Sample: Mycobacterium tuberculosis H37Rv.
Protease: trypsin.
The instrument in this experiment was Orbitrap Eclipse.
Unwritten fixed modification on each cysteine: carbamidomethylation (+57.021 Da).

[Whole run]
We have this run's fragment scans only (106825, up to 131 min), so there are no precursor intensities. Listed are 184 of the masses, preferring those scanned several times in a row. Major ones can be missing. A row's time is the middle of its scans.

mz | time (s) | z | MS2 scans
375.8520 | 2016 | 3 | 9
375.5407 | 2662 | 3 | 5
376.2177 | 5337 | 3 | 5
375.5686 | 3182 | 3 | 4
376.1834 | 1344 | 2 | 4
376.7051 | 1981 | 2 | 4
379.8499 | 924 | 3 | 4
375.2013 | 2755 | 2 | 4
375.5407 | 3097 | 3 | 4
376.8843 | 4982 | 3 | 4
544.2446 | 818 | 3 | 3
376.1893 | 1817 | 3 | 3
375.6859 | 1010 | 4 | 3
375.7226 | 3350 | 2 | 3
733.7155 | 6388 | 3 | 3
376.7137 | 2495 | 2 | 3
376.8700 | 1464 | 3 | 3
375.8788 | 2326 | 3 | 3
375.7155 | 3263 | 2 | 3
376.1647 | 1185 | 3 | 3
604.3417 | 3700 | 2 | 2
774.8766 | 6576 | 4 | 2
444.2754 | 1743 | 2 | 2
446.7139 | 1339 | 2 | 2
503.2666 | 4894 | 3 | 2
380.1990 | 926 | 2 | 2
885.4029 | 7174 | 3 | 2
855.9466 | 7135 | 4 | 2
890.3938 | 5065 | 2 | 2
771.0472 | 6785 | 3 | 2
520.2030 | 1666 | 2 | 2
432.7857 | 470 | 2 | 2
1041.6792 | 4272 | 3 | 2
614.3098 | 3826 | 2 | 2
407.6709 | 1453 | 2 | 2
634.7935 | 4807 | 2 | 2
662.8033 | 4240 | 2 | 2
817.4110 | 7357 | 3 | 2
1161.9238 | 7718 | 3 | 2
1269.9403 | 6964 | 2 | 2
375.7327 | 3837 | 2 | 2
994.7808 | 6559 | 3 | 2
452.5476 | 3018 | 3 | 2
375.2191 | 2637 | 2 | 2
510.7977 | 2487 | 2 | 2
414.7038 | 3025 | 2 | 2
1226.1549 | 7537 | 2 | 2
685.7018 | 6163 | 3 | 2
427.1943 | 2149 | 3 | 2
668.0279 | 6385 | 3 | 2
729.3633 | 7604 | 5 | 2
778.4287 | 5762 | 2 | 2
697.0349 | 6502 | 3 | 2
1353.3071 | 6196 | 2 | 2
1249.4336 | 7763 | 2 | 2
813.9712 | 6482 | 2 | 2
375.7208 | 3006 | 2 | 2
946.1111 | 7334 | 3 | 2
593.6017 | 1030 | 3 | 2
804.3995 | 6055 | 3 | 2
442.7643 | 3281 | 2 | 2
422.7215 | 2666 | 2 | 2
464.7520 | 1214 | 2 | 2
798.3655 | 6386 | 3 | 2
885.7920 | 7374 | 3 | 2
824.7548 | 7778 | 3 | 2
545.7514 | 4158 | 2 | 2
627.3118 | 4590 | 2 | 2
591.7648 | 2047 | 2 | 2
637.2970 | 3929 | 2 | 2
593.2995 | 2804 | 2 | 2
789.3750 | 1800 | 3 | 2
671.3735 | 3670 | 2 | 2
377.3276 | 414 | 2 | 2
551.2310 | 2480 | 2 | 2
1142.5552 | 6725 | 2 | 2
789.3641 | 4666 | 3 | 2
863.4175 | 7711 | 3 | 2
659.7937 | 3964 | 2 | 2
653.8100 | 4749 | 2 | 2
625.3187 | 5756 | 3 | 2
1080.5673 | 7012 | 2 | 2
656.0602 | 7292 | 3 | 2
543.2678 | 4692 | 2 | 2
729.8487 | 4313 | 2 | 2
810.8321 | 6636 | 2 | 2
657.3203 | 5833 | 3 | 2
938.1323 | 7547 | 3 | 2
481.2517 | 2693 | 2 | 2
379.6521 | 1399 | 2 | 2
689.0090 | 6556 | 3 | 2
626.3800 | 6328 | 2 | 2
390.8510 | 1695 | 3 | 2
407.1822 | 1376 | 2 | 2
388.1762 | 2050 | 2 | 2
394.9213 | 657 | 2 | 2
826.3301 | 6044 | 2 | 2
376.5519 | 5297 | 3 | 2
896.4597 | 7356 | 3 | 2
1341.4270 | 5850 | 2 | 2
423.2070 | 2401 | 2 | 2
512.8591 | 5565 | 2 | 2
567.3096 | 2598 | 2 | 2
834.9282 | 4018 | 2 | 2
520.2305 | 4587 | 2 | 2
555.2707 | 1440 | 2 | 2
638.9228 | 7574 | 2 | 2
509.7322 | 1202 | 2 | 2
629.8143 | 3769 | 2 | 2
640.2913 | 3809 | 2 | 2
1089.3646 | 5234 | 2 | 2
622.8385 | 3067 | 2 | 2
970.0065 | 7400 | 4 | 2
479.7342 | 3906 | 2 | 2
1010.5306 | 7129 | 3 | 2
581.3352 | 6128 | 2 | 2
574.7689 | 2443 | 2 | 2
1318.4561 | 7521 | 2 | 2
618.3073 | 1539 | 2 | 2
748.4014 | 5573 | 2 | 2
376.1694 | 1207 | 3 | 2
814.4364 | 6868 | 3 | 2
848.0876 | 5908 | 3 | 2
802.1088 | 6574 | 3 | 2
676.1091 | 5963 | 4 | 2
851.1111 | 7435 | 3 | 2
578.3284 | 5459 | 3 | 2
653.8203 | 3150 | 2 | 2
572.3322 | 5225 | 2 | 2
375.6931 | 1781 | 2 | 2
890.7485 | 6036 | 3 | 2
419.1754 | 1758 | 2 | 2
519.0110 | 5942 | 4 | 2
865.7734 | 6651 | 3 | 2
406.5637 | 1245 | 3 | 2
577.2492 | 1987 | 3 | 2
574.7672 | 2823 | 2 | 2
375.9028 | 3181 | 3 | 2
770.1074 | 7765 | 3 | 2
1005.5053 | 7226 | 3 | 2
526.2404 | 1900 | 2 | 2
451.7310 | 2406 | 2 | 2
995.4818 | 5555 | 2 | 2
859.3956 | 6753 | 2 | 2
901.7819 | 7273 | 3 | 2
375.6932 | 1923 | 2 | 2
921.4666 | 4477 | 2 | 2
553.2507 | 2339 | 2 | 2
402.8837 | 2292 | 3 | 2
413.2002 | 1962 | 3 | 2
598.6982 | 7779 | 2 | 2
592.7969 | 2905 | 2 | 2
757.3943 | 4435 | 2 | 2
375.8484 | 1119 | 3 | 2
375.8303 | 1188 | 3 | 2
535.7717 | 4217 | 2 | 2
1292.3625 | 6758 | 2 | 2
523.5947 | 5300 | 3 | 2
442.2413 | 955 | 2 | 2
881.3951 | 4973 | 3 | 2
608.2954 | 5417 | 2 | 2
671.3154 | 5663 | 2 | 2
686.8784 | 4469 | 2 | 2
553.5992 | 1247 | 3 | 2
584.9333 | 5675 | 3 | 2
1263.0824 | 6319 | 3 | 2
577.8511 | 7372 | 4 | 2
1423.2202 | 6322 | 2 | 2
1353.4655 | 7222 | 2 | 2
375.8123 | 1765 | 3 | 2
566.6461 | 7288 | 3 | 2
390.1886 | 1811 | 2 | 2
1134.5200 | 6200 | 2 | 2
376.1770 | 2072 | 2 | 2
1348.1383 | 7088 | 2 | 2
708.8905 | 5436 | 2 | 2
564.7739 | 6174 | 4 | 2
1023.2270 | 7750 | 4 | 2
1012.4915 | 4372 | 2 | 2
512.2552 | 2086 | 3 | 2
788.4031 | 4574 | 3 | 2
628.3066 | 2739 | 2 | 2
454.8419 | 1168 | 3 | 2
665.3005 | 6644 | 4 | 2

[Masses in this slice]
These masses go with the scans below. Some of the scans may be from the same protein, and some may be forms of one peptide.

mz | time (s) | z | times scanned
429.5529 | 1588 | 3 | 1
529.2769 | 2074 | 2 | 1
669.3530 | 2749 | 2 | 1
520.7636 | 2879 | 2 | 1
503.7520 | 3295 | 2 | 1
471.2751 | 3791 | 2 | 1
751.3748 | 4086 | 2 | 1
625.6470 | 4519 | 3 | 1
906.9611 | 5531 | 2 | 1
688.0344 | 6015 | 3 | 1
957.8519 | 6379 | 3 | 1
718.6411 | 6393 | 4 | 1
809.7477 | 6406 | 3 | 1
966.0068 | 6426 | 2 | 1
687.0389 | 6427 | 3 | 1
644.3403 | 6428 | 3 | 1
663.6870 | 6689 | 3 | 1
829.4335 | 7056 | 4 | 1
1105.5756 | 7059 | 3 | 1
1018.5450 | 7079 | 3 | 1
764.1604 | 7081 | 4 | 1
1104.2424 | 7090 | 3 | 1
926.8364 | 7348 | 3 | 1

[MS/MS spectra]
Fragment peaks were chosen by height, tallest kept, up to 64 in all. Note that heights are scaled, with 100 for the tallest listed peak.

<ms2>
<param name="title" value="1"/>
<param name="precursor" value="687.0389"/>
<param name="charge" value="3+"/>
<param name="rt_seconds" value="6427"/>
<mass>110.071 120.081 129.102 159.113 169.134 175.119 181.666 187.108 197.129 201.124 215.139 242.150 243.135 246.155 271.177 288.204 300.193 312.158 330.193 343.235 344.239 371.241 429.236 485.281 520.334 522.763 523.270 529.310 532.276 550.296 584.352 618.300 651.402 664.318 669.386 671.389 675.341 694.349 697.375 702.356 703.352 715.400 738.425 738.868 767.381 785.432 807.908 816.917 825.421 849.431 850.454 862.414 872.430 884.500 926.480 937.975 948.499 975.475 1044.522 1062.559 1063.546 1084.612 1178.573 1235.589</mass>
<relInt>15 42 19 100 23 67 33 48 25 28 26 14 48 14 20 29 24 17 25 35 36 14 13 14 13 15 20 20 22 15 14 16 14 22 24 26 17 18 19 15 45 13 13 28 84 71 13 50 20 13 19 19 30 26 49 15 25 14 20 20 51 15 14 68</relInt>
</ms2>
Assignments: 175.119 (y1); 371.241 (y3); 485.281 (y4); 584.352 (y5); 671.389 (y6); 785.432 (y7); 884.500 (y8); 1084.612 (y10); 664.318 (b6); 862.414 (b8); 1044.522 (b10-H2O); 522.763 (b10-H2O++); 120.081 (immonium F)
Candidate sequences:
1) KMAADFPTISLVNSVNPVR [99%]
Probably mixed in: SVLEVGAGIGDHTQFFLDR/3 at m/z 687.69, with 187.108 (b2); 300.193 (b3); 429.236 (b4); 550.296 (y4); 825.421 (y6); 926.480 (y7); 1235.589 (y10)

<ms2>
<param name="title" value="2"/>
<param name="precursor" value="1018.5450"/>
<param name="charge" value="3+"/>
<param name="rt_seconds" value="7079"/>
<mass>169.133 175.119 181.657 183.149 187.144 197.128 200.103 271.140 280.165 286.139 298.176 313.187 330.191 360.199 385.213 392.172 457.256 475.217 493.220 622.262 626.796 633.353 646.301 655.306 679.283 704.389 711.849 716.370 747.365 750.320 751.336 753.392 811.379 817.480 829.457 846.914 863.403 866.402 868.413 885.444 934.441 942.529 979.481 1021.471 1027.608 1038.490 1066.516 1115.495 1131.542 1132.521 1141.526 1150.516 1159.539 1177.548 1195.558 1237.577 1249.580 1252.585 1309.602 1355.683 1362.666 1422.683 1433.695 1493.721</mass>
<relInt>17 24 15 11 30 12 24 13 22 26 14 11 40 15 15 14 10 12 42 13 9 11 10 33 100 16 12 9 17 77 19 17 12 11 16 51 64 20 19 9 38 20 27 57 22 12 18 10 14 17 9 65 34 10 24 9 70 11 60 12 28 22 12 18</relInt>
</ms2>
Assignments: 633.353 (y6); 704.389 (y7); 817.480 (y8); 1027.608 (y10); 385.213 (b3); 753.392 (b7); 868.413 (b8); 1159.539 (b10); 1355.683 (b12); 1141.526 (b10-H2O); 1131.542 (a10)
Candidate sequences:
1) DRLPVGDDW(+3.99)TPVTLLEGGTPLIAATNLSK [40%]

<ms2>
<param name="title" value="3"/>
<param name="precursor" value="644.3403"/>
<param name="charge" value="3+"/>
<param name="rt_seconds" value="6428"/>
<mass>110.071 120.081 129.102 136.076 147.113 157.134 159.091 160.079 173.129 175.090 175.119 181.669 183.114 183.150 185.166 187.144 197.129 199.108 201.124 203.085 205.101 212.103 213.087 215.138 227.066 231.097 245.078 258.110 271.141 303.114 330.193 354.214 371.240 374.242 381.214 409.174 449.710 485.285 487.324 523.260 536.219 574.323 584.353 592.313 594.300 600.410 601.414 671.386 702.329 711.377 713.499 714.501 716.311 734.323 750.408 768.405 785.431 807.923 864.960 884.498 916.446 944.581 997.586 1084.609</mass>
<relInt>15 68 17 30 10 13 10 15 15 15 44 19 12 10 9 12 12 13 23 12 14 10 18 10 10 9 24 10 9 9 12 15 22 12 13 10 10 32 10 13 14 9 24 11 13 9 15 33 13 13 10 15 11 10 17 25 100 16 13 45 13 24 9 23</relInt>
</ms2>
Relative to scan 1, the neutral mass is about 128.10 Da lighter. Recurring here: that scan's y1, y3, y4, y5, y6, y7, y8 and y10. Shifted by that mass: that scan's b6 to 536.219 (b5 here), b8 to 734.323 (b7 here).
Assignments: 175.119 (y1); 371.240 (y3); 485.285 (y4); 584.353 (y5); 671.386 (y6); 785.431 (y7); 884.498 (y8); 997.586 (y9); 1084.609 (y10); 864.960 (y16++); 203.085 (b2); 536.219 (b5); 734.323 (b7); 354.214 (y3-NH3); 768.405 (y7-NH3); 716.311 (b7-H2O); 175.090 (a2); 173.129 (internal-IS-CO); 183.114 (internal-IS-H2O); 187.144 (internal-TI-CO); 197.129 (internal-PV); 199.108 (internal-PT); 201.124 (internal-IS); 212.103 (internal-NP); 215.138 (internal-TI); 258.110 (internal-AAD); 120.081 (immonium F)
Candidate sequences:
1) MAADFPTISLVNSVNPVR [99%]
Probably mixed in: EDVTEIILNLK/2 at m/z 643.86, with 147.113 (y1); 245.078 (b2); 374.242 (y3); 487.324 (y4); 600.410 (y5); 713.499 (y6)

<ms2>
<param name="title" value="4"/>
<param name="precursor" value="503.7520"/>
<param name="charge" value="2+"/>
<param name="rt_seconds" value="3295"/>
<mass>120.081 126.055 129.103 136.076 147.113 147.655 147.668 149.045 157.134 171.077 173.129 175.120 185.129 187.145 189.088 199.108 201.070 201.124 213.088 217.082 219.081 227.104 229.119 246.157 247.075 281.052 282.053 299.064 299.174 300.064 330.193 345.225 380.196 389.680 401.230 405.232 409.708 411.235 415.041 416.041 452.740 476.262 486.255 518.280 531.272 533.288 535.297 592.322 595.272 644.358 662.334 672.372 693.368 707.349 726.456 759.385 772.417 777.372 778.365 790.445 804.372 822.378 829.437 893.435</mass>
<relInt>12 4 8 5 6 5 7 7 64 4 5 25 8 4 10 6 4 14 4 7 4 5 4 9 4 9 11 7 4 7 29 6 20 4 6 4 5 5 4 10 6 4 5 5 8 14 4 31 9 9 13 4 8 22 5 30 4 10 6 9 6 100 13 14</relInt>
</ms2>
Assignments: 175.120 (y1); 246.157 (y2); 345.225 (y3); 535.297 (y4); 592.322 (y5); 707.349 (y6); 822.378 (y7); 185.129 (b2); 804.372 (y7-H2O); 157.134 (a2)
Candidate sequences:
1) AIDDGW(+3.99)VAR [90%]

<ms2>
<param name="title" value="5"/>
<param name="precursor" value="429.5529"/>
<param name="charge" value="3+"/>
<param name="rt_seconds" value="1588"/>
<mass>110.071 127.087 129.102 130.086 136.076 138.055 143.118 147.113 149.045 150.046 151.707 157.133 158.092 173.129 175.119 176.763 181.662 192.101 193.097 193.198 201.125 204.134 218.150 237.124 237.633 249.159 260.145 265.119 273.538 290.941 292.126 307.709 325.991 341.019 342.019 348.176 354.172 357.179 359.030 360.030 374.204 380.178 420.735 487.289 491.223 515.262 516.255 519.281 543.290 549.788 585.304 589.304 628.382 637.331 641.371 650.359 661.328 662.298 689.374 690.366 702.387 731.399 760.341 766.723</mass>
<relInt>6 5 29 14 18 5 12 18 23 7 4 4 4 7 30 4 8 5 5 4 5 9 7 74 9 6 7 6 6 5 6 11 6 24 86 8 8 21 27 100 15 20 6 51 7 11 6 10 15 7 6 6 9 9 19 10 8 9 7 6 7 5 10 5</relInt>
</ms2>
Assignments: 147.113 (y1); 218.150 (y2); 637.331 (y7); 519.281 (b4); 260.145 (b4++); 354.172 (b6++); 129.102 (y1-H2O); 130.086 (y1-NH3); 201.125 (y2-NH3); 491.223 (b9-NH3++); 110.071 (immonium H); 136.076 (immonium Y)
Candidate sequences:
1) QRPHMGAYGAAK [90%]

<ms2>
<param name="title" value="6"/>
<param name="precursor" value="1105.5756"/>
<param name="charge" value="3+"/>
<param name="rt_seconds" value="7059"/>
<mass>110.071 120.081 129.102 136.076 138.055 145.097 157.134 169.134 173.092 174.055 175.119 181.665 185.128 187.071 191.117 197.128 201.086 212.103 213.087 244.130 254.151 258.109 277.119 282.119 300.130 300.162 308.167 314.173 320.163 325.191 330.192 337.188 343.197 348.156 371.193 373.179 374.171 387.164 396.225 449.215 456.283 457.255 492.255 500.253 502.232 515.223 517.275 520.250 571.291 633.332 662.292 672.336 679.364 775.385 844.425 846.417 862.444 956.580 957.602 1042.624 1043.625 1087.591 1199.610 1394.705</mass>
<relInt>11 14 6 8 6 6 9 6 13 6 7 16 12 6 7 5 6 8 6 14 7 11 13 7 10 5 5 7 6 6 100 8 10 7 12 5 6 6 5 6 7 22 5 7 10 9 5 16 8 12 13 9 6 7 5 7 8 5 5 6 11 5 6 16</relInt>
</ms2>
Assignments: 337.188 (y2); 500.253 (y3); 571.291 (y4); 672.336 (y5); 1394.705 (y13); 173.092 (b2); 244.130 (b3); 520.250 (b5); 633.332 (b6); 1087.591 (b22++); 129.102 (y1-H2O); 320.163 (y2-NH3); 502.232 (b5-H2O); 145.097 (a2); 254.151 (internal-PVG); 300.130 (internal-GNAG); 314.173 (internal-VDV); 343.197 (internal-LGTA); 348.156 (internal-AFE); 449.215 (internal-PDVH); 110.071 (immonium H); 120.081 (immonium F); 136.076 (immonium Y)
Candidate sequences:
1) TAAFEIVDVLGTAPDVHALPVGNAGNITAYW(+3.99)K [35%]

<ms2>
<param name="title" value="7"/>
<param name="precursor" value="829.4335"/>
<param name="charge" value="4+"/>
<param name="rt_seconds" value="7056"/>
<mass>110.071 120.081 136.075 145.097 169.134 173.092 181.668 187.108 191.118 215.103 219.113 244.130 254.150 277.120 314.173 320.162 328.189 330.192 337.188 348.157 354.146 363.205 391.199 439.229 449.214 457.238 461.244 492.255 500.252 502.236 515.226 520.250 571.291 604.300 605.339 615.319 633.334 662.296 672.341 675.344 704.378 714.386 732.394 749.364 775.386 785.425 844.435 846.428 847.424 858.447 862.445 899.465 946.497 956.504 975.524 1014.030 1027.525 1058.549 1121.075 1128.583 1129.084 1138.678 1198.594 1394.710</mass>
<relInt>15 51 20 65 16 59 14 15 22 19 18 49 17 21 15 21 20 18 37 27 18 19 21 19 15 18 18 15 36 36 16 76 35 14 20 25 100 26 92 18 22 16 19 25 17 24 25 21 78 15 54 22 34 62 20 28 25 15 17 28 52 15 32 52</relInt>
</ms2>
Assignments: 337.188 (y2); 500.252 (y3); 571.291 (y4); 672.341 (y5); 785.425 (y6); 899.465 (y7); 1027.525 (y9); 1198.594 (y11); 1394.710 (y13); 858.447 (y16++); 1014.030 (y19++); 1128.583 (y22++); 975.524 (y28+++); 173.092 (b2); 244.130 (b3); 391.199 (b4); 520.250 (b5); 633.334 (b6); 732.394 (b7); 847.424 (b8); 946.497 (b9); 320.162 (y2-NH3); 956.504 (y18-H2O++); 502.236 (b5-H2O); 615.319 (b6-H2O); 714.386 (b7-H2O); 145.097 (a2); 363.205 (a4); 187.108 (internal-VD-CO); 191.118 (internal-AF-CO); 215.103 (internal-VD); 219.113 (internal-AF); 254.150 (internal-PVG); 277.120 (internal-FE); 314.173 (internal-VDV); 328.189 (internal-IVD); 348.157 (internal-AFE); 354.146 (internal-YW(+3.99)); 439.229 (internal-PVGNA); 449.214 (internal-PDVH); 461.244 (internal-AFEI); 110.071 (immonium H); 120.081 (immonium F); 136.075 (immonium Y); 1129.084 (y22++ iso1)
Candidate sequences:
1) TAAFEIVDVLGTAPDVHALPVGNAGNITAYW(+3.99)K [90%]

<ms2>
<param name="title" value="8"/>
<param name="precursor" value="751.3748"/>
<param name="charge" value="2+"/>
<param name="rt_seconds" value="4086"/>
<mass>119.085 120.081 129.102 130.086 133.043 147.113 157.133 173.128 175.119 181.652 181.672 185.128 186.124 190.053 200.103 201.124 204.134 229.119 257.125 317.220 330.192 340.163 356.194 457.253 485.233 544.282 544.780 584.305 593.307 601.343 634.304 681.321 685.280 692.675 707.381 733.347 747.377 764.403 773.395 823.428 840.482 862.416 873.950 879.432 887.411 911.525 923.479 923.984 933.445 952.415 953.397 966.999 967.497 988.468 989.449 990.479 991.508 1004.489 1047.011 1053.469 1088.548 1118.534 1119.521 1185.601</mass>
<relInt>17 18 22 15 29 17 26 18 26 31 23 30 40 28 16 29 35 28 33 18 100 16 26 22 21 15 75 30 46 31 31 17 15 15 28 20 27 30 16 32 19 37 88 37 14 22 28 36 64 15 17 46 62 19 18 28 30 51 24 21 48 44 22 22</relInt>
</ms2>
Assignments: 175.119 (y1); 634.304 (y6); 747.377 (y7); 862.416 (y8); 933.445 (y9); 1004.489 (y10); 1118.534 (y11); 185.128 (b2); 157.133 (a2)
Candidate sequences:
1) AIAQNAADIEAMGAR [99%]

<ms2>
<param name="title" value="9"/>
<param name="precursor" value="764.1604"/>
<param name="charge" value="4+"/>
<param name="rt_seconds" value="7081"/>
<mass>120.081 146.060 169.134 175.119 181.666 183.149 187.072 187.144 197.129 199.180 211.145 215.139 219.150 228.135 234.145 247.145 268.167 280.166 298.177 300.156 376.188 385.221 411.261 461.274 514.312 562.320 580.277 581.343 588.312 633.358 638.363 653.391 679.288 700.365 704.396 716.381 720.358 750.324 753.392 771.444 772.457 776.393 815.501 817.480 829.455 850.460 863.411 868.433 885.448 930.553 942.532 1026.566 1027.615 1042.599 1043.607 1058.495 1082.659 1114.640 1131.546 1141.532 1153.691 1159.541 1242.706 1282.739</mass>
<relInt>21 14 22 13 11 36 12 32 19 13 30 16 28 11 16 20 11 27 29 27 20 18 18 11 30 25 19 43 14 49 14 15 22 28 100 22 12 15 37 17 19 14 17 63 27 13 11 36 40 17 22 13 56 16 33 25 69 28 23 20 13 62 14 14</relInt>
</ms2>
Assignments: 234.145 (y2); 461.274 (y4); 562.320 (y5); 633.358 (y6); 704.396 (y7); 817.480 (y8); 930.553 (y9); 1027.615 (y10); 514.312 (y10++); 1242.706 (y13); 385.221 (b3); 581.343 (b5); 638.363 (b6); 753.392 (b7); 1058.495 (b9); 1159.541 (b10); 580.277 (b10++); 1141.532 (b10-H2O); 776.393 (b14-H2O++); 1131.546 (a10); 169.134 (internal-PV-CO); 183.149 (internal-LP-CO); 187.072 (internal-EG); 187.144 (internal-TL-CO); 197.129 (internal-PV); 211.145 (internal-LP); 215.139 (internal-TL); 228.135 (internal-NL); 280.166 (internal-TPV-H2O); 298.177 (internal-TPV); 300.156 (internal-LEG); 411.261 (internal-PVTL); 653.391 (internal-PVTLLE)
Candidate sequences:
1) DRLPVGDDW(+3.99)TPVTLLEGGTPLIAATNLSK [90%]

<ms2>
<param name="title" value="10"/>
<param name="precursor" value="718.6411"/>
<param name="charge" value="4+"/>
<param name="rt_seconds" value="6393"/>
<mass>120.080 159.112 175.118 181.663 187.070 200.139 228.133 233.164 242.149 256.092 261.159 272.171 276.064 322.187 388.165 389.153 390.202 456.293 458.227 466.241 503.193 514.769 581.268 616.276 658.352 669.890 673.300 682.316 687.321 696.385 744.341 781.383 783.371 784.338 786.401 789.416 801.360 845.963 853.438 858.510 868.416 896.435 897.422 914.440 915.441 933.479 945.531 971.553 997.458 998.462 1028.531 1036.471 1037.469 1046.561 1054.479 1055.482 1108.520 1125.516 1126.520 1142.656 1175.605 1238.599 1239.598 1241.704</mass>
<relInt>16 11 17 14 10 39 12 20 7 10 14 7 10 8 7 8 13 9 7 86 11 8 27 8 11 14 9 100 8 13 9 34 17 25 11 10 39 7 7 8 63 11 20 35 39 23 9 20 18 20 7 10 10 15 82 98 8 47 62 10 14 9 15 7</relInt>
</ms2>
Assignments: 175.118 (y1); 971.553 (y9); 696.385 (y13++); 789.416 (y15++); 845.963 (y16++); 783.371 (b9-H2O)
Candidate sequences:
1) MLGTQAAGAAPLVLGEPVSHPETIATAIR [60%]
Probably mixed in: NLCDLGAGLLAGESVTDGSFR/3 at m/z 718.02, with 228.133 (b2); 322.187 (y2); 388.165 (b3); 466.241 (y4); 503.193 (b4); 581.268 (y5); 616.276 (b5); 673.300 (b6); 682.316 (y6); 781.383 (y7); 801.360 (b8); 868.416 (y8); 914.440 (b9); 997.458 (y9); 1054.479 (y10); 1125.516 (y11); 1238.599 (y12)

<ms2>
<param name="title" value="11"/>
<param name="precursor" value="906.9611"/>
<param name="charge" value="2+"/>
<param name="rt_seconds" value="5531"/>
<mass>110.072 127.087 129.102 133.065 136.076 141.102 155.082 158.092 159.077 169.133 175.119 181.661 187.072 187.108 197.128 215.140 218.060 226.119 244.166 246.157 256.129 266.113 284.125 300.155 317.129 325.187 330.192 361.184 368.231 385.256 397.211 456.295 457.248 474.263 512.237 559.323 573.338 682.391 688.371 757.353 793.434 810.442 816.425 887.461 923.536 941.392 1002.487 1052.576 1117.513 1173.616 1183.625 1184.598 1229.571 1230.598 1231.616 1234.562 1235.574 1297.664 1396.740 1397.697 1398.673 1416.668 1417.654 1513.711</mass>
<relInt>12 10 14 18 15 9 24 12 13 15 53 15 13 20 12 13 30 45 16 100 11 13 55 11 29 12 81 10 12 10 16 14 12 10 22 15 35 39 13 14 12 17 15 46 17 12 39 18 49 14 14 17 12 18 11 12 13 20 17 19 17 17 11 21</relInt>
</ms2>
Assignments: 175.119 (y1); 385.256 (y3); 456.295 (y4); 682.391 (y6); 810.442 (y7); 923.536 (y8); 1052.576 (y9); 1183.625 (y10); 1297.664 (y11); 1396.740 (y12); 218.060 (b2); 317.129 (b3); 1002.487 (b9); 158.092 (y1-NH3); 368.231 (y3-NH3); 793.434 (y7-NH3)
Candidate sequences:
1) GCVVVNMEIQPEAPLR picked at isotope +1 [99%]

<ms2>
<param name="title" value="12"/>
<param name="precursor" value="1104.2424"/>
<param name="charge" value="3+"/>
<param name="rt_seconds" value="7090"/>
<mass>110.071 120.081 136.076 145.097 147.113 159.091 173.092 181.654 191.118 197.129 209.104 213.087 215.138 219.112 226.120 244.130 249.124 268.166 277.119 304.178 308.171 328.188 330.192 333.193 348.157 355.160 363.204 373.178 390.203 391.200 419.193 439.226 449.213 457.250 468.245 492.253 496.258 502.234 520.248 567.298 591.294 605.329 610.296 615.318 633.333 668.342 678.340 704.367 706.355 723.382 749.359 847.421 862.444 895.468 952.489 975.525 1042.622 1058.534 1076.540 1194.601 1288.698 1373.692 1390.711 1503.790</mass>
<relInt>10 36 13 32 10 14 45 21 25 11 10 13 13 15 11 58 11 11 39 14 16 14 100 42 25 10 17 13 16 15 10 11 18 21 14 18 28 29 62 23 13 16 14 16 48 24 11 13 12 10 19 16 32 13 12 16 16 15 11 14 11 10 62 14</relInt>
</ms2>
Against scan 7, the neutral mass is about 4.00 Da lighter. Recurring here: that scan's b2, b3, b4, b5, b6 and b8. Moved by the same mass: scan 7's y2 to 333.193, y3 to 496.258, y4 to 567.298, y5 to 668.342, y7 to 895.468.
Assignments: 147.113 (y1); 333.193 (y2); 496.258 (y3); 567.298 (y4); 668.342 (y5); 895.468 (y7); 952.489 (y8); 1194.601 (y11); 1390.711 (y13); 1503.790 (y14); 173.092 (b2); 244.130 (b3); 391.200 (b4); 520.248 (b5); 633.333 (b6); 847.421 (b8); 1288.698 (b13); 439.226 (y7-H2O++); 1373.692 (y13-NH3); 226.120 (b3-H2O); 502.234 (b5-H2O); 615.318 (b6-H2O); 145.097 (a2); 363.204 (a4); 605.329 (a6); 191.118 (internal-AF-CO); 197.129 (internal-PV); 209.104 (internal-HA); 213.087 (internal-PD); 215.138 (internal-IT); 219.112 (internal-AF); 249.124 (internal-FE-CO); 277.119 (internal-FE); 308.171 (internal-VHA); 328.188 (internal-IVD); 348.157 (internal-AFE); 390.203 (internal-FEI); 419.193 (internal-AAFE); 449.213 (internal-PDVH); 110.071 (immonium H); 120.081 (immonium F); 136.076 (immonium Y); 159.091 (immonium W)
Candidate sequences:
1) TAAFEIVDVLGTAPDVHALPVGNAGNITAYWK [99%]

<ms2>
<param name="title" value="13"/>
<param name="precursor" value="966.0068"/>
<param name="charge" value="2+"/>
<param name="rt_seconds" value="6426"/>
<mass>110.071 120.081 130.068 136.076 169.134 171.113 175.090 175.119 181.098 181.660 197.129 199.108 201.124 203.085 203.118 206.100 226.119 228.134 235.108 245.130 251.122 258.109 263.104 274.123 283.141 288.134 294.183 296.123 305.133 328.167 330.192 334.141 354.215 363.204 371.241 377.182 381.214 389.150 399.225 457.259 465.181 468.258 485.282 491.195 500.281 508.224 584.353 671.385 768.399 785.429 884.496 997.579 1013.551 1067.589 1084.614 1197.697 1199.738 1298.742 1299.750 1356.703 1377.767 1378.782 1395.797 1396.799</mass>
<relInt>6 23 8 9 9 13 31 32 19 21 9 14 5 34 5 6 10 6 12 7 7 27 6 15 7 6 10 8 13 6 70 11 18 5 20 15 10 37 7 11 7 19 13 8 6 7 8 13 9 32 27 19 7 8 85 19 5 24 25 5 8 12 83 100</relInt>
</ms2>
Same neutral mass as scan 3, in a different charge state and at about the same time. The peaks in common include that scan's y3, y4, y5, y6, y7, y8, y9 and y10.
Assignments: 175.119 (y1); 371.241 (y3); 485.282 (y4); 584.353 (y5); 671.385 (y6); 785.429 (y7); 884.496 (y8); 997.579 (y9); 1084.614 (y10); 1197.697 (y11); 1298.742 (y12); 1395.797 (y13); 203.085 (b2); 274.123 (b3); 389.150 (b4); 354.215 (y3-NH3); 468.258 (y4-NH3); 768.399 (y7-NH3); 1067.589 (y10-NH3); 1378.782 (y13-NH3); 175.090 (a2); 169.134 (internal-PV-CO); 171.113 (internal-PT-CO); 181.098 (internal-PT-H2O); 197.129 (internal-PV); 199.108 (internal-PT); 201.124 (internal-IS); 235.108 (internal-DF-CO); 245.130 (internal-FP); 258.109 (internal-AAD); 263.104 (internal-DF); 334.141 (internal-ADF); 399.225 (internal-PTIS); 120.081 (immonium F); 1299.750 (y12 iso1); 1396.799 (y13 iso1)
Candidate sequences:
1) MAADFPTISLVNSVNPVR [99%]

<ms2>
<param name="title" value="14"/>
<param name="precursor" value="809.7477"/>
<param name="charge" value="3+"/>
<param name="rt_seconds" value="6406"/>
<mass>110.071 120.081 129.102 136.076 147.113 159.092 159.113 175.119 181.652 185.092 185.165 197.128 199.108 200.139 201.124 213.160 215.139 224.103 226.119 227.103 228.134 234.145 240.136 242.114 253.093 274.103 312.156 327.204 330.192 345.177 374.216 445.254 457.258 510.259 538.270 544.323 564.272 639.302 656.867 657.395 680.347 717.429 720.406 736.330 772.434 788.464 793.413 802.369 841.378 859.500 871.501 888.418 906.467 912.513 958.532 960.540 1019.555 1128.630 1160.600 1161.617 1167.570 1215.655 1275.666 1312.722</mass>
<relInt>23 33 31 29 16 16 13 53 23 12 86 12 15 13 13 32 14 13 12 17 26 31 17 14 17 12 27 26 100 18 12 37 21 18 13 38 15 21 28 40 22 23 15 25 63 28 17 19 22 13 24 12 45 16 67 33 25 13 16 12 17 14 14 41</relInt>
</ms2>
Assignments: 175.119 (y1); 720.406 (y6); 906.467 (y8); 1019.555 (y9); 1275.666 (y11); 253.093 (b2); 841.378 (b8); 736.330 (b7-H2O); 110.071 (immonium H); 120.081 (immonium F)
Candidate sequences:
1) DHSLATESPTLQQLGEFAVIDR [90%]
Probably mixed in: ESLVSADWPEPSGISVDLVAAQR/3 at m/z 809.41, with 374.216 (y3); 445.254 (y4); 544.323 (y5); 772.434 (y7); 871.501 (y8); 958.532 (y9); 1312.722 (y13)

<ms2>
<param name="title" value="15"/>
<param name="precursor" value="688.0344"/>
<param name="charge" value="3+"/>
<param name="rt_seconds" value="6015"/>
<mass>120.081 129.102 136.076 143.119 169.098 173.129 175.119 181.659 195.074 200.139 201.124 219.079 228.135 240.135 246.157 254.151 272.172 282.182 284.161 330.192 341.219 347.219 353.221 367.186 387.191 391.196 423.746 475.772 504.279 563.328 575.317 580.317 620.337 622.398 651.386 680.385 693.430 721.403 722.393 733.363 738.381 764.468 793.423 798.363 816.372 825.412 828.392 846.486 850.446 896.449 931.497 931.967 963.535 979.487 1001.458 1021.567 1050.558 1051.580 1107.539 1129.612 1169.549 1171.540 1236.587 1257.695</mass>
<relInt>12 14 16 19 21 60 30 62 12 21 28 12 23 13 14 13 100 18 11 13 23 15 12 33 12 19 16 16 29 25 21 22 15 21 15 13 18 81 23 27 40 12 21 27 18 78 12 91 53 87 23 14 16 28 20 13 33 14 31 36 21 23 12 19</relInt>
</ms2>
Assignments: 175.119 (y1); 846.486 (y8); 423.746 (y8++); 1129.612 (y10); 1257.695 (y11); 931.497 (y17++); 201.124 (b2); 173.129 (a2); 136.076 (immonium Y)
Candidate sequences:
1) TVPPTATHQPWPGVIAAYR [90%]
Probably mixed in: QVLPALAAEGAM(+15.99)ASYALSER/3 at m/z 688.69, with 228.135 (b2); 341.219 (b3); 391.196 (y3); 504.279 (y4); 575.317 (y5); 622.398 (b6); 693.430 (b7); 738.381 (y6); 764.468 (b8); 825.412 (y7); 896.449 (y8); 1021.567 (b11); 1171.540 (y11)

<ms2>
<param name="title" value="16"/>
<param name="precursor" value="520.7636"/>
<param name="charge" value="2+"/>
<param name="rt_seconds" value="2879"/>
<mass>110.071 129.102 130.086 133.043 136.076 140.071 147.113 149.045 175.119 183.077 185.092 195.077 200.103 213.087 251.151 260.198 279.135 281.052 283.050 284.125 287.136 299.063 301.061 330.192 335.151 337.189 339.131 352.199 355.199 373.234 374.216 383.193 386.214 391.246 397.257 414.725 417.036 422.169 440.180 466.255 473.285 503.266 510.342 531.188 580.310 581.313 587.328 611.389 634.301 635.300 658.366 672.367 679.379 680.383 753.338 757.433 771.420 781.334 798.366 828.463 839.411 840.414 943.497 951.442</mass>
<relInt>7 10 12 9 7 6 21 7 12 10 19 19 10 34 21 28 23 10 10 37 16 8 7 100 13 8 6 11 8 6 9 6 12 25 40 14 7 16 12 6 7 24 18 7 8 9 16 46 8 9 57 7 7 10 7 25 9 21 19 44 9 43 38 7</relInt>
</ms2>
Assignments: 147.113 (y1); 260.198 (y2); 397.257 (y3); 510.342 (y4); 611.389 (y5); 771.420 (y6); 386.214 (y6++); 414.725 (y7++); 213.087 (b2); 531.188 (b5); 781.334 (b7); 129.102 (y1-H2O); 130.086 (y1-NH3); 195.077 (b2-H2O); 185.092 (a2); 753.338 (a7); 352.199 (internal-TIH); 110.071 (immonium H); 133.043 (immonium C(cam))
Candidate sequences:
1) (-17.03)-QTGCTIHLK [99%]

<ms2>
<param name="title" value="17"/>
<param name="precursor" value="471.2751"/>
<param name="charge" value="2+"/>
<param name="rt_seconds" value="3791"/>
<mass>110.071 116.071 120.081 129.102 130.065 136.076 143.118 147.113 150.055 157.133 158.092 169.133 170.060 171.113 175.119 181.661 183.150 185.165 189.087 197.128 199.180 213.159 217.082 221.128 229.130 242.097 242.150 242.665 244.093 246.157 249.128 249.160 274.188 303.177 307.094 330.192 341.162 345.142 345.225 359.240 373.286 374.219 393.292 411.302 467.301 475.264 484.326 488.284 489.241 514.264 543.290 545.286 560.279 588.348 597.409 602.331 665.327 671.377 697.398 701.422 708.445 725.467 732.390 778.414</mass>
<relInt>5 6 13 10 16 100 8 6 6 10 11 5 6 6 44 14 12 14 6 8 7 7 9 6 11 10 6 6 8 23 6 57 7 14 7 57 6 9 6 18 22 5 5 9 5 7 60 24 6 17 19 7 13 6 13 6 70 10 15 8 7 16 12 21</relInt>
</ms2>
Assignments: 175.119 (y1); 274.188 (y2); 484.326 (y4); 242.665 (y4++); 597.409 (y5); 725.467 (y6); 217.082 (b2); 345.142 (b3); 158.092 (y1-NH3); 467.301 (y4-NH3); 708.445 (y6-NH3); 189.087 (a2)
Candidate sequences:
1) TDQLPLVR [99%]

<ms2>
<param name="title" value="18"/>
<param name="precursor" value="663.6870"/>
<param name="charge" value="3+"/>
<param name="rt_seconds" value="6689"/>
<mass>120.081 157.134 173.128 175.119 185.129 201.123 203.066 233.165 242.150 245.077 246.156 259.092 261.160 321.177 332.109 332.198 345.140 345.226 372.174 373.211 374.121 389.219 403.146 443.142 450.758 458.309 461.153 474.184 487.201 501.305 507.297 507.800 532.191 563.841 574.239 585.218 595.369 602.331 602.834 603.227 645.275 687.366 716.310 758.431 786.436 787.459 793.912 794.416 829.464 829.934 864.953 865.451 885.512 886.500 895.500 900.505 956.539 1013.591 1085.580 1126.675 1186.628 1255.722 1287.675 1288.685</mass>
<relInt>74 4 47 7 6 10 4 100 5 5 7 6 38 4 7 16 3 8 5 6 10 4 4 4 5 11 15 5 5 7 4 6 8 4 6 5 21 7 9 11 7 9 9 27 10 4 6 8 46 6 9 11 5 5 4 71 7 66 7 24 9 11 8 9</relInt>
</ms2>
Assignments: 175.119 (y1); 246.156 (y2); 345.226 (y3); 458.309 (y4); 595.369 (y5); 758.431 (y6); 829.464 (y7); 900.505 (y8); 450.758 (y8++); 1013.591 (y9); 507.297 (y9++); 1126.675 (y10); 563.841 (y10++); 1255.722 (y11); 793.912 (y14++); 864.953 (y16++); 261.160 (b2); 332.198 (b3); 233.165 (a2); 157.134 (internal-LA-CO); 185.129 (internal-LA); 203.066 (internal-SD); 245.077 (internal-DE); 259.092 (internal-EE); 332.109 (internal-SDE); 345.140 (internal-AASD); 374.121 (internal-DEE); 403.146 (internal-ASDE); 461.153 (internal-SDEE); 487.201 (internal-DEEI); 120.081 (immonium F); 794.416 (y14++ iso1); 865.451 (y16++ iso1)
Candidate sequences:
1) FLAASDEEILAAYHLVAR [99%]

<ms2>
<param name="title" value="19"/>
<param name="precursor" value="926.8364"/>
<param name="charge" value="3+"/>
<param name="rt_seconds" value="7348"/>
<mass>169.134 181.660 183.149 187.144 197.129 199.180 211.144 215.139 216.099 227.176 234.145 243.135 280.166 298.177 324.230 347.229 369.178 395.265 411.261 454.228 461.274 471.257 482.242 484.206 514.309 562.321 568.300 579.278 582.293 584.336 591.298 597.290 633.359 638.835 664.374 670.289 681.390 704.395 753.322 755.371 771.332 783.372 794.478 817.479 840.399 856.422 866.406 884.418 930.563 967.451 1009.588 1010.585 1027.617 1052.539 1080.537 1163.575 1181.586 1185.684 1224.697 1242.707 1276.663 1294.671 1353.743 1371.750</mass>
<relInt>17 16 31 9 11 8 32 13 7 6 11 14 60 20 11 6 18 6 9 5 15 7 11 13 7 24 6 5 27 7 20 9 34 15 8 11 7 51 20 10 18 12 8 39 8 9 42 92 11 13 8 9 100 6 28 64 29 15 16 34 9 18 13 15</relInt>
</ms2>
Relative to scan 9, the neutral mass is about 275.13 Da lighter. The peaks in common include that scan's y5, y6, y7, y8, y9, y10, y10++ and y13. Moved by the same mass: scan 9's b9 to 783.372 (b7 here), b10 to 884.418 (b8 here).
Assignments: 234.145 (y2); 347.229 (y3); 461.274 (y4); 562.321 (y5); 633.359 (y6); 704.395 (y7); 817.479 (y8); 930.563 (y9); 1027.617 (y10); 514.309 (y10++); 1185.684 (y12); 1242.707 (y13); 1371.750 (y14); 211.144 (b2); 597.290 (b6); 783.372 (b7); 884.418 (b8); 1080.537 (b10); 1181.586 (b11); 1294.671 (b12); 1010.585 (y10-NH3); 584.336 (y12-H2O++); 1224.697 (y13-H2O); 1353.743 (y14-H2O); 579.278 (b6-H2O); 866.406 (b8-H2O); 1163.575 (b11-H2O); 1276.663 (b12-H2O); 183.149 (a2); 755.371 (a7); 856.422 (a8); 1052.539 (a10); 169.134 (internal-PV-CO); 187.144 (internal-TL-CO); 197.129 (internal-PV); 199.180 (internal-LL-CO); 215.139 (internal-TL); 216.099 (internal-TN); 227.176 (internal-LL); 243.135 (internal-LE); 280.166 (internal-TPV-H2O); 298.177 (internal-TPV); 324.230 (internal-PLI); 369.178 (internal-PVGD); 395.265 (internal-PLIA); 411.261 (internal-PVTL); 484.206 (internal-PVGDD); 670.289 (internal-PVGDDW)
Candidate sequences:
1) LPVGDDWTPVTLLEGGTPLIAATNLSK [99%]

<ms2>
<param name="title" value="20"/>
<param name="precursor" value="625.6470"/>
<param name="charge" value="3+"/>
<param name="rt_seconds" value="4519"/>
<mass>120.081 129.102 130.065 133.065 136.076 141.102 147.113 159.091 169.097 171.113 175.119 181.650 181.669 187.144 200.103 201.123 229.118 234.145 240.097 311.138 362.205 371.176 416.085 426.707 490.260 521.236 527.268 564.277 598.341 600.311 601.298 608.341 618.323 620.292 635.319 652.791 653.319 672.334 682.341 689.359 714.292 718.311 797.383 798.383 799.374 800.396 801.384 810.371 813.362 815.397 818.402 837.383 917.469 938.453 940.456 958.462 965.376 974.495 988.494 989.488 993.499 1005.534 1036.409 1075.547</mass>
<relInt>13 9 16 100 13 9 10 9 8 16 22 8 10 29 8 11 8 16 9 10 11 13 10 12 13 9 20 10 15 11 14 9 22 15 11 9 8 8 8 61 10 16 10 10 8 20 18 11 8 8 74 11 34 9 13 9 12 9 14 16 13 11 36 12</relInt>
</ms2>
Assignments: 147.113 (y1); 234.145 (y2); 362.205 (y3); 490.260 (y4); 618.323 (y5); 689.359 (y6); 818.402 (y7); 917.469 (y8); 988.494 (y9); 1075.547 (y10); 171.113 (b2); 800.396 (b8); 958.462 (b10); 129.102 (y1-H2O); 600.311 (y5-H2O); 601.298 (y5-NH3); 672.334 (y6-NH3); 801.384 (y7-NH3); 940.456 (b10-H2O); 159.091 (immonium W); 989.488 (y9 iso1)
Candidate sequences:
1) IGSPASWTSAVEAQQQSK [99%]

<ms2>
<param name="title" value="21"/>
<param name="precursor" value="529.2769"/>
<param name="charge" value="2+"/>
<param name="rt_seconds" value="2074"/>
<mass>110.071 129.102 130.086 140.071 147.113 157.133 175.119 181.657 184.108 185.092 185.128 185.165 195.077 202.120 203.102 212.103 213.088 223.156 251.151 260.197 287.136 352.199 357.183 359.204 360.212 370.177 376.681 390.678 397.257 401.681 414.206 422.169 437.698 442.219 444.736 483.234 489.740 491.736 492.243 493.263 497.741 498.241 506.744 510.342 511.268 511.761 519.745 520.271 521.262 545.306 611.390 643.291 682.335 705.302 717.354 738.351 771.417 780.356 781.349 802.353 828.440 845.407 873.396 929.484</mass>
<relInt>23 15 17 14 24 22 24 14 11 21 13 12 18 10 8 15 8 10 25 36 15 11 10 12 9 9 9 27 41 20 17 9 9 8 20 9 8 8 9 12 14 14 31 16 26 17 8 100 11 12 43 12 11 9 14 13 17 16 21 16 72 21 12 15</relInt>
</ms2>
Compared with scan 16, this peptide measures about 17.03 Da heavier. Shared peaks include that scan's y1, y2, y3, y4, y5 and y6.
Assignments: 147.113 (y1); 260.197 (y2); 397.257 (y3); 510.342 (y4); 611.390 (y5); 771.417 (y6); 828.440 (y7); 929.484 (y8); 287.136 (b3); 129.102 (y1-H2O); 130.086 (y1-NH3); 212.103 (b2-H2O); 213.088 (b2-NH3); 643.291 (b6-H2O); 780.356 (b7-H2O); 390.678 (b7-H2O++); 202.120 (a2); 520.271 (precursor-H2O++); 223.156 (internal-IH-CO); 251.151 (internal-IH); 352.199 (internal-TIH); 110.071 (immonium H)
Candidate sequences:
1) QTGCTIHLK [99%]

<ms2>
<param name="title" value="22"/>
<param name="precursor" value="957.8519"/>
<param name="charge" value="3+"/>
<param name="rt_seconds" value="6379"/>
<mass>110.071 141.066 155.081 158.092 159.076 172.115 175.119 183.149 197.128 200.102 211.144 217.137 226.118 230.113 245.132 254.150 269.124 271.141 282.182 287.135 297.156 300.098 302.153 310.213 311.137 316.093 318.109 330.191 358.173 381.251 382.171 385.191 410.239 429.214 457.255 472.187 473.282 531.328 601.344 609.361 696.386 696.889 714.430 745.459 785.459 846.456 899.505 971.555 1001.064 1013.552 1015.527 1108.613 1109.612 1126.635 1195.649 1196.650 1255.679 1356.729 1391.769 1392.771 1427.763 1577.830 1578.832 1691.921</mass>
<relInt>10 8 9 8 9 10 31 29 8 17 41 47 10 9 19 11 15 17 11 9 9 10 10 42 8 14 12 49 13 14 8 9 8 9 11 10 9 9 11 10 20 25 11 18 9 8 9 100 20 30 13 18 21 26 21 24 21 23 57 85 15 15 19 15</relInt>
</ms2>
Assignments: 175.119 (y1); 531.328 (y5); 745.459 (y7); 971.555 (y9); 1108.613 (y10); 1195.649 (y11); 1391.769 (y13); 696.386 (y13++); 245.132 (b2); 302.153 (b3); 1577.830 (b17); 158.092 (y1-NH3); 1126.635 (y23-H2O++); 385.191 (b4-H2O); 217.137 (a2); 200.102 (internal-AAG); 269.124 (internal-GTQ-H2O); 271.141 (internal-QAA); 282.182 (internal-APL); 287.135 (internal-GTQ); 297.156 (internal-GAAP); 310.213 (internal-PLV); 358.173 (internal-GTQA); 381.251 (internal-APLV); 609.361 (internal-PLVLGE); 110.071 (immonium H); 696.889 (y13++ iso1); 1109.612 (y10 iso1); 1196.650 (y11 iso1); 1392.771 (y13 iso1); 1578.832 (b17 iso1)
Candidate sequences:
1) MLGTQAAGAAPLVLGEPVSHPETIATAIR [90%]

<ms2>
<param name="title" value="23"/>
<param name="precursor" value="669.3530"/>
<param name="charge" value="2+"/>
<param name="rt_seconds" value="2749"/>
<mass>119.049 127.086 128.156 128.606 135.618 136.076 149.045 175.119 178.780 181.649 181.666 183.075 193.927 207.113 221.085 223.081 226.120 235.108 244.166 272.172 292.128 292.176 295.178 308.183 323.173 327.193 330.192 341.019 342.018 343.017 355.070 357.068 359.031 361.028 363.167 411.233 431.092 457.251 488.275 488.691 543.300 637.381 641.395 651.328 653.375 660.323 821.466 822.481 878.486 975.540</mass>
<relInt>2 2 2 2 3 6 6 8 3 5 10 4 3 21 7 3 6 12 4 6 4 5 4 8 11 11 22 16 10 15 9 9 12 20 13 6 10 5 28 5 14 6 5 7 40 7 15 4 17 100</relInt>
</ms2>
Assignments: 175.119 (y1); 272.172 (y2); 653.375 (y6); 327.193 (y6++); 821.466 (y8); 411.233 (y8++); 878.486 (y9); 975.540 (y10); 488.275 (y10++); 235.108 (b2); 363.167 (b3); 207.113 (a2); 226.120 (internal-QP); 292.128 (internal-YQ); 323.173 (internal-PGPA); 136.076 (immonium Y)
Candidate sequences:
1) AYQPGPAPAVNPR [99%]

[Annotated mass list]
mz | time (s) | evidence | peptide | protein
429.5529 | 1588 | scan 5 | QRPHMGAYGAAK | Probable oxidoreductase (I6WZD9)
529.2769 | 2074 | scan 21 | QTGCTIHLK | thrC
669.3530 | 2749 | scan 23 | AYQPGPAPAVNPR | chp1
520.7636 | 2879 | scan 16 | (-17.03)-QTGCTIHLK | thrC
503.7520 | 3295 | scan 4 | AIDDGW(+3.99)VAR | thrC
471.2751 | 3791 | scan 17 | TDQLPLVR | chp1
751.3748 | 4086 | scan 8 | AIAQNAADIEAMGAR | thiL
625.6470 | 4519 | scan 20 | IGSPASWTSAVEAQQQSK | thrC
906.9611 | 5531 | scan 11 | GCVVVNMEIQPEAPLR picked at isotope +1 | Probable oxidoreductase (I6WZD9)
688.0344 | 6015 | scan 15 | TVPPTATHQPWPGVIAAYR | thrC
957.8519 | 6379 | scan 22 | MLGTQAAGAAPLVLGEPVSHPETIATAIR | thrC
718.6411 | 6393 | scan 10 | MLGTQAAGAAPLVLGEPVSHPETIATAIR (uncertain) | thrC, if the peptide is right
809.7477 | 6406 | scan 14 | DHSLATESPTLQQLGEFAVIDR | thiL
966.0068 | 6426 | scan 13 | MAADFPTISLVNSVNPVR | thrC
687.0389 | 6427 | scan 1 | KMAADFPTISLVNSVNPVR | thrC
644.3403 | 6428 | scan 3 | MAADFPTISLVNSVNPVR | thrC
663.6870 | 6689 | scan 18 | FLAASDEEILAAYHLVAR | thrC
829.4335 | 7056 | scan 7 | TAAFEIVDVLGTAPDVHALPVGNAGNITAYW(+3.99)K | thrC
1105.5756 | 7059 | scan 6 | TAAFEIVDVLGTAPDVHALPVGNAGNITAYW(+3.99)K (only a guess) | thrC, if the peptide is right
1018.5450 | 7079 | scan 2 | DRLPVGDDW(+3.99)TPVTLLEGGTPLIAATNLSK (only a guess) | thrC, if the peptide is right
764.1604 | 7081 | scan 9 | DRLPVGDDW(+3.99)TPVTLLEGGTPLIAATNLSK | thrC
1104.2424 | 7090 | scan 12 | TAAFEIVDVLGTAPDVHALPVGNAGNITAYWK | thrC
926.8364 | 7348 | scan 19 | LPVGDDWTPVTLLEGGTPLIAATNLSK | thrC

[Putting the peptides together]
- Scans 1, 3, 4, 7, 9, 12, 13, 15, 16, 18, 19, 20, 21 and 22: 11 peptides of Threonine synthase (thrC, P9WG59). These scans cover residues 2-58, 151-169, 175-206, 223-269, 272-289 and 309-317 of its 360 residues. Scans 2, 6 and 10 may belong here too.
- Scans 5 and 11: 2 peptides of Probable oxidoreductase (Rv0765c, I6WZD9). These scans cover residues 152-163 and 242-257 of its 275 residues.
- Scans 8 and 14: 2 peptides of Thiamine-monophosphate kinase (thiL, P9WG71). These scans cover residues 5-26 and 82-96 of its 333 residues.
- Scans 17 and 23: 2 peptides of SL1278 acyltransferase Chp1 (chp1, O07801). These scans cover residues 289-296 and 323-335 of its 404 residues.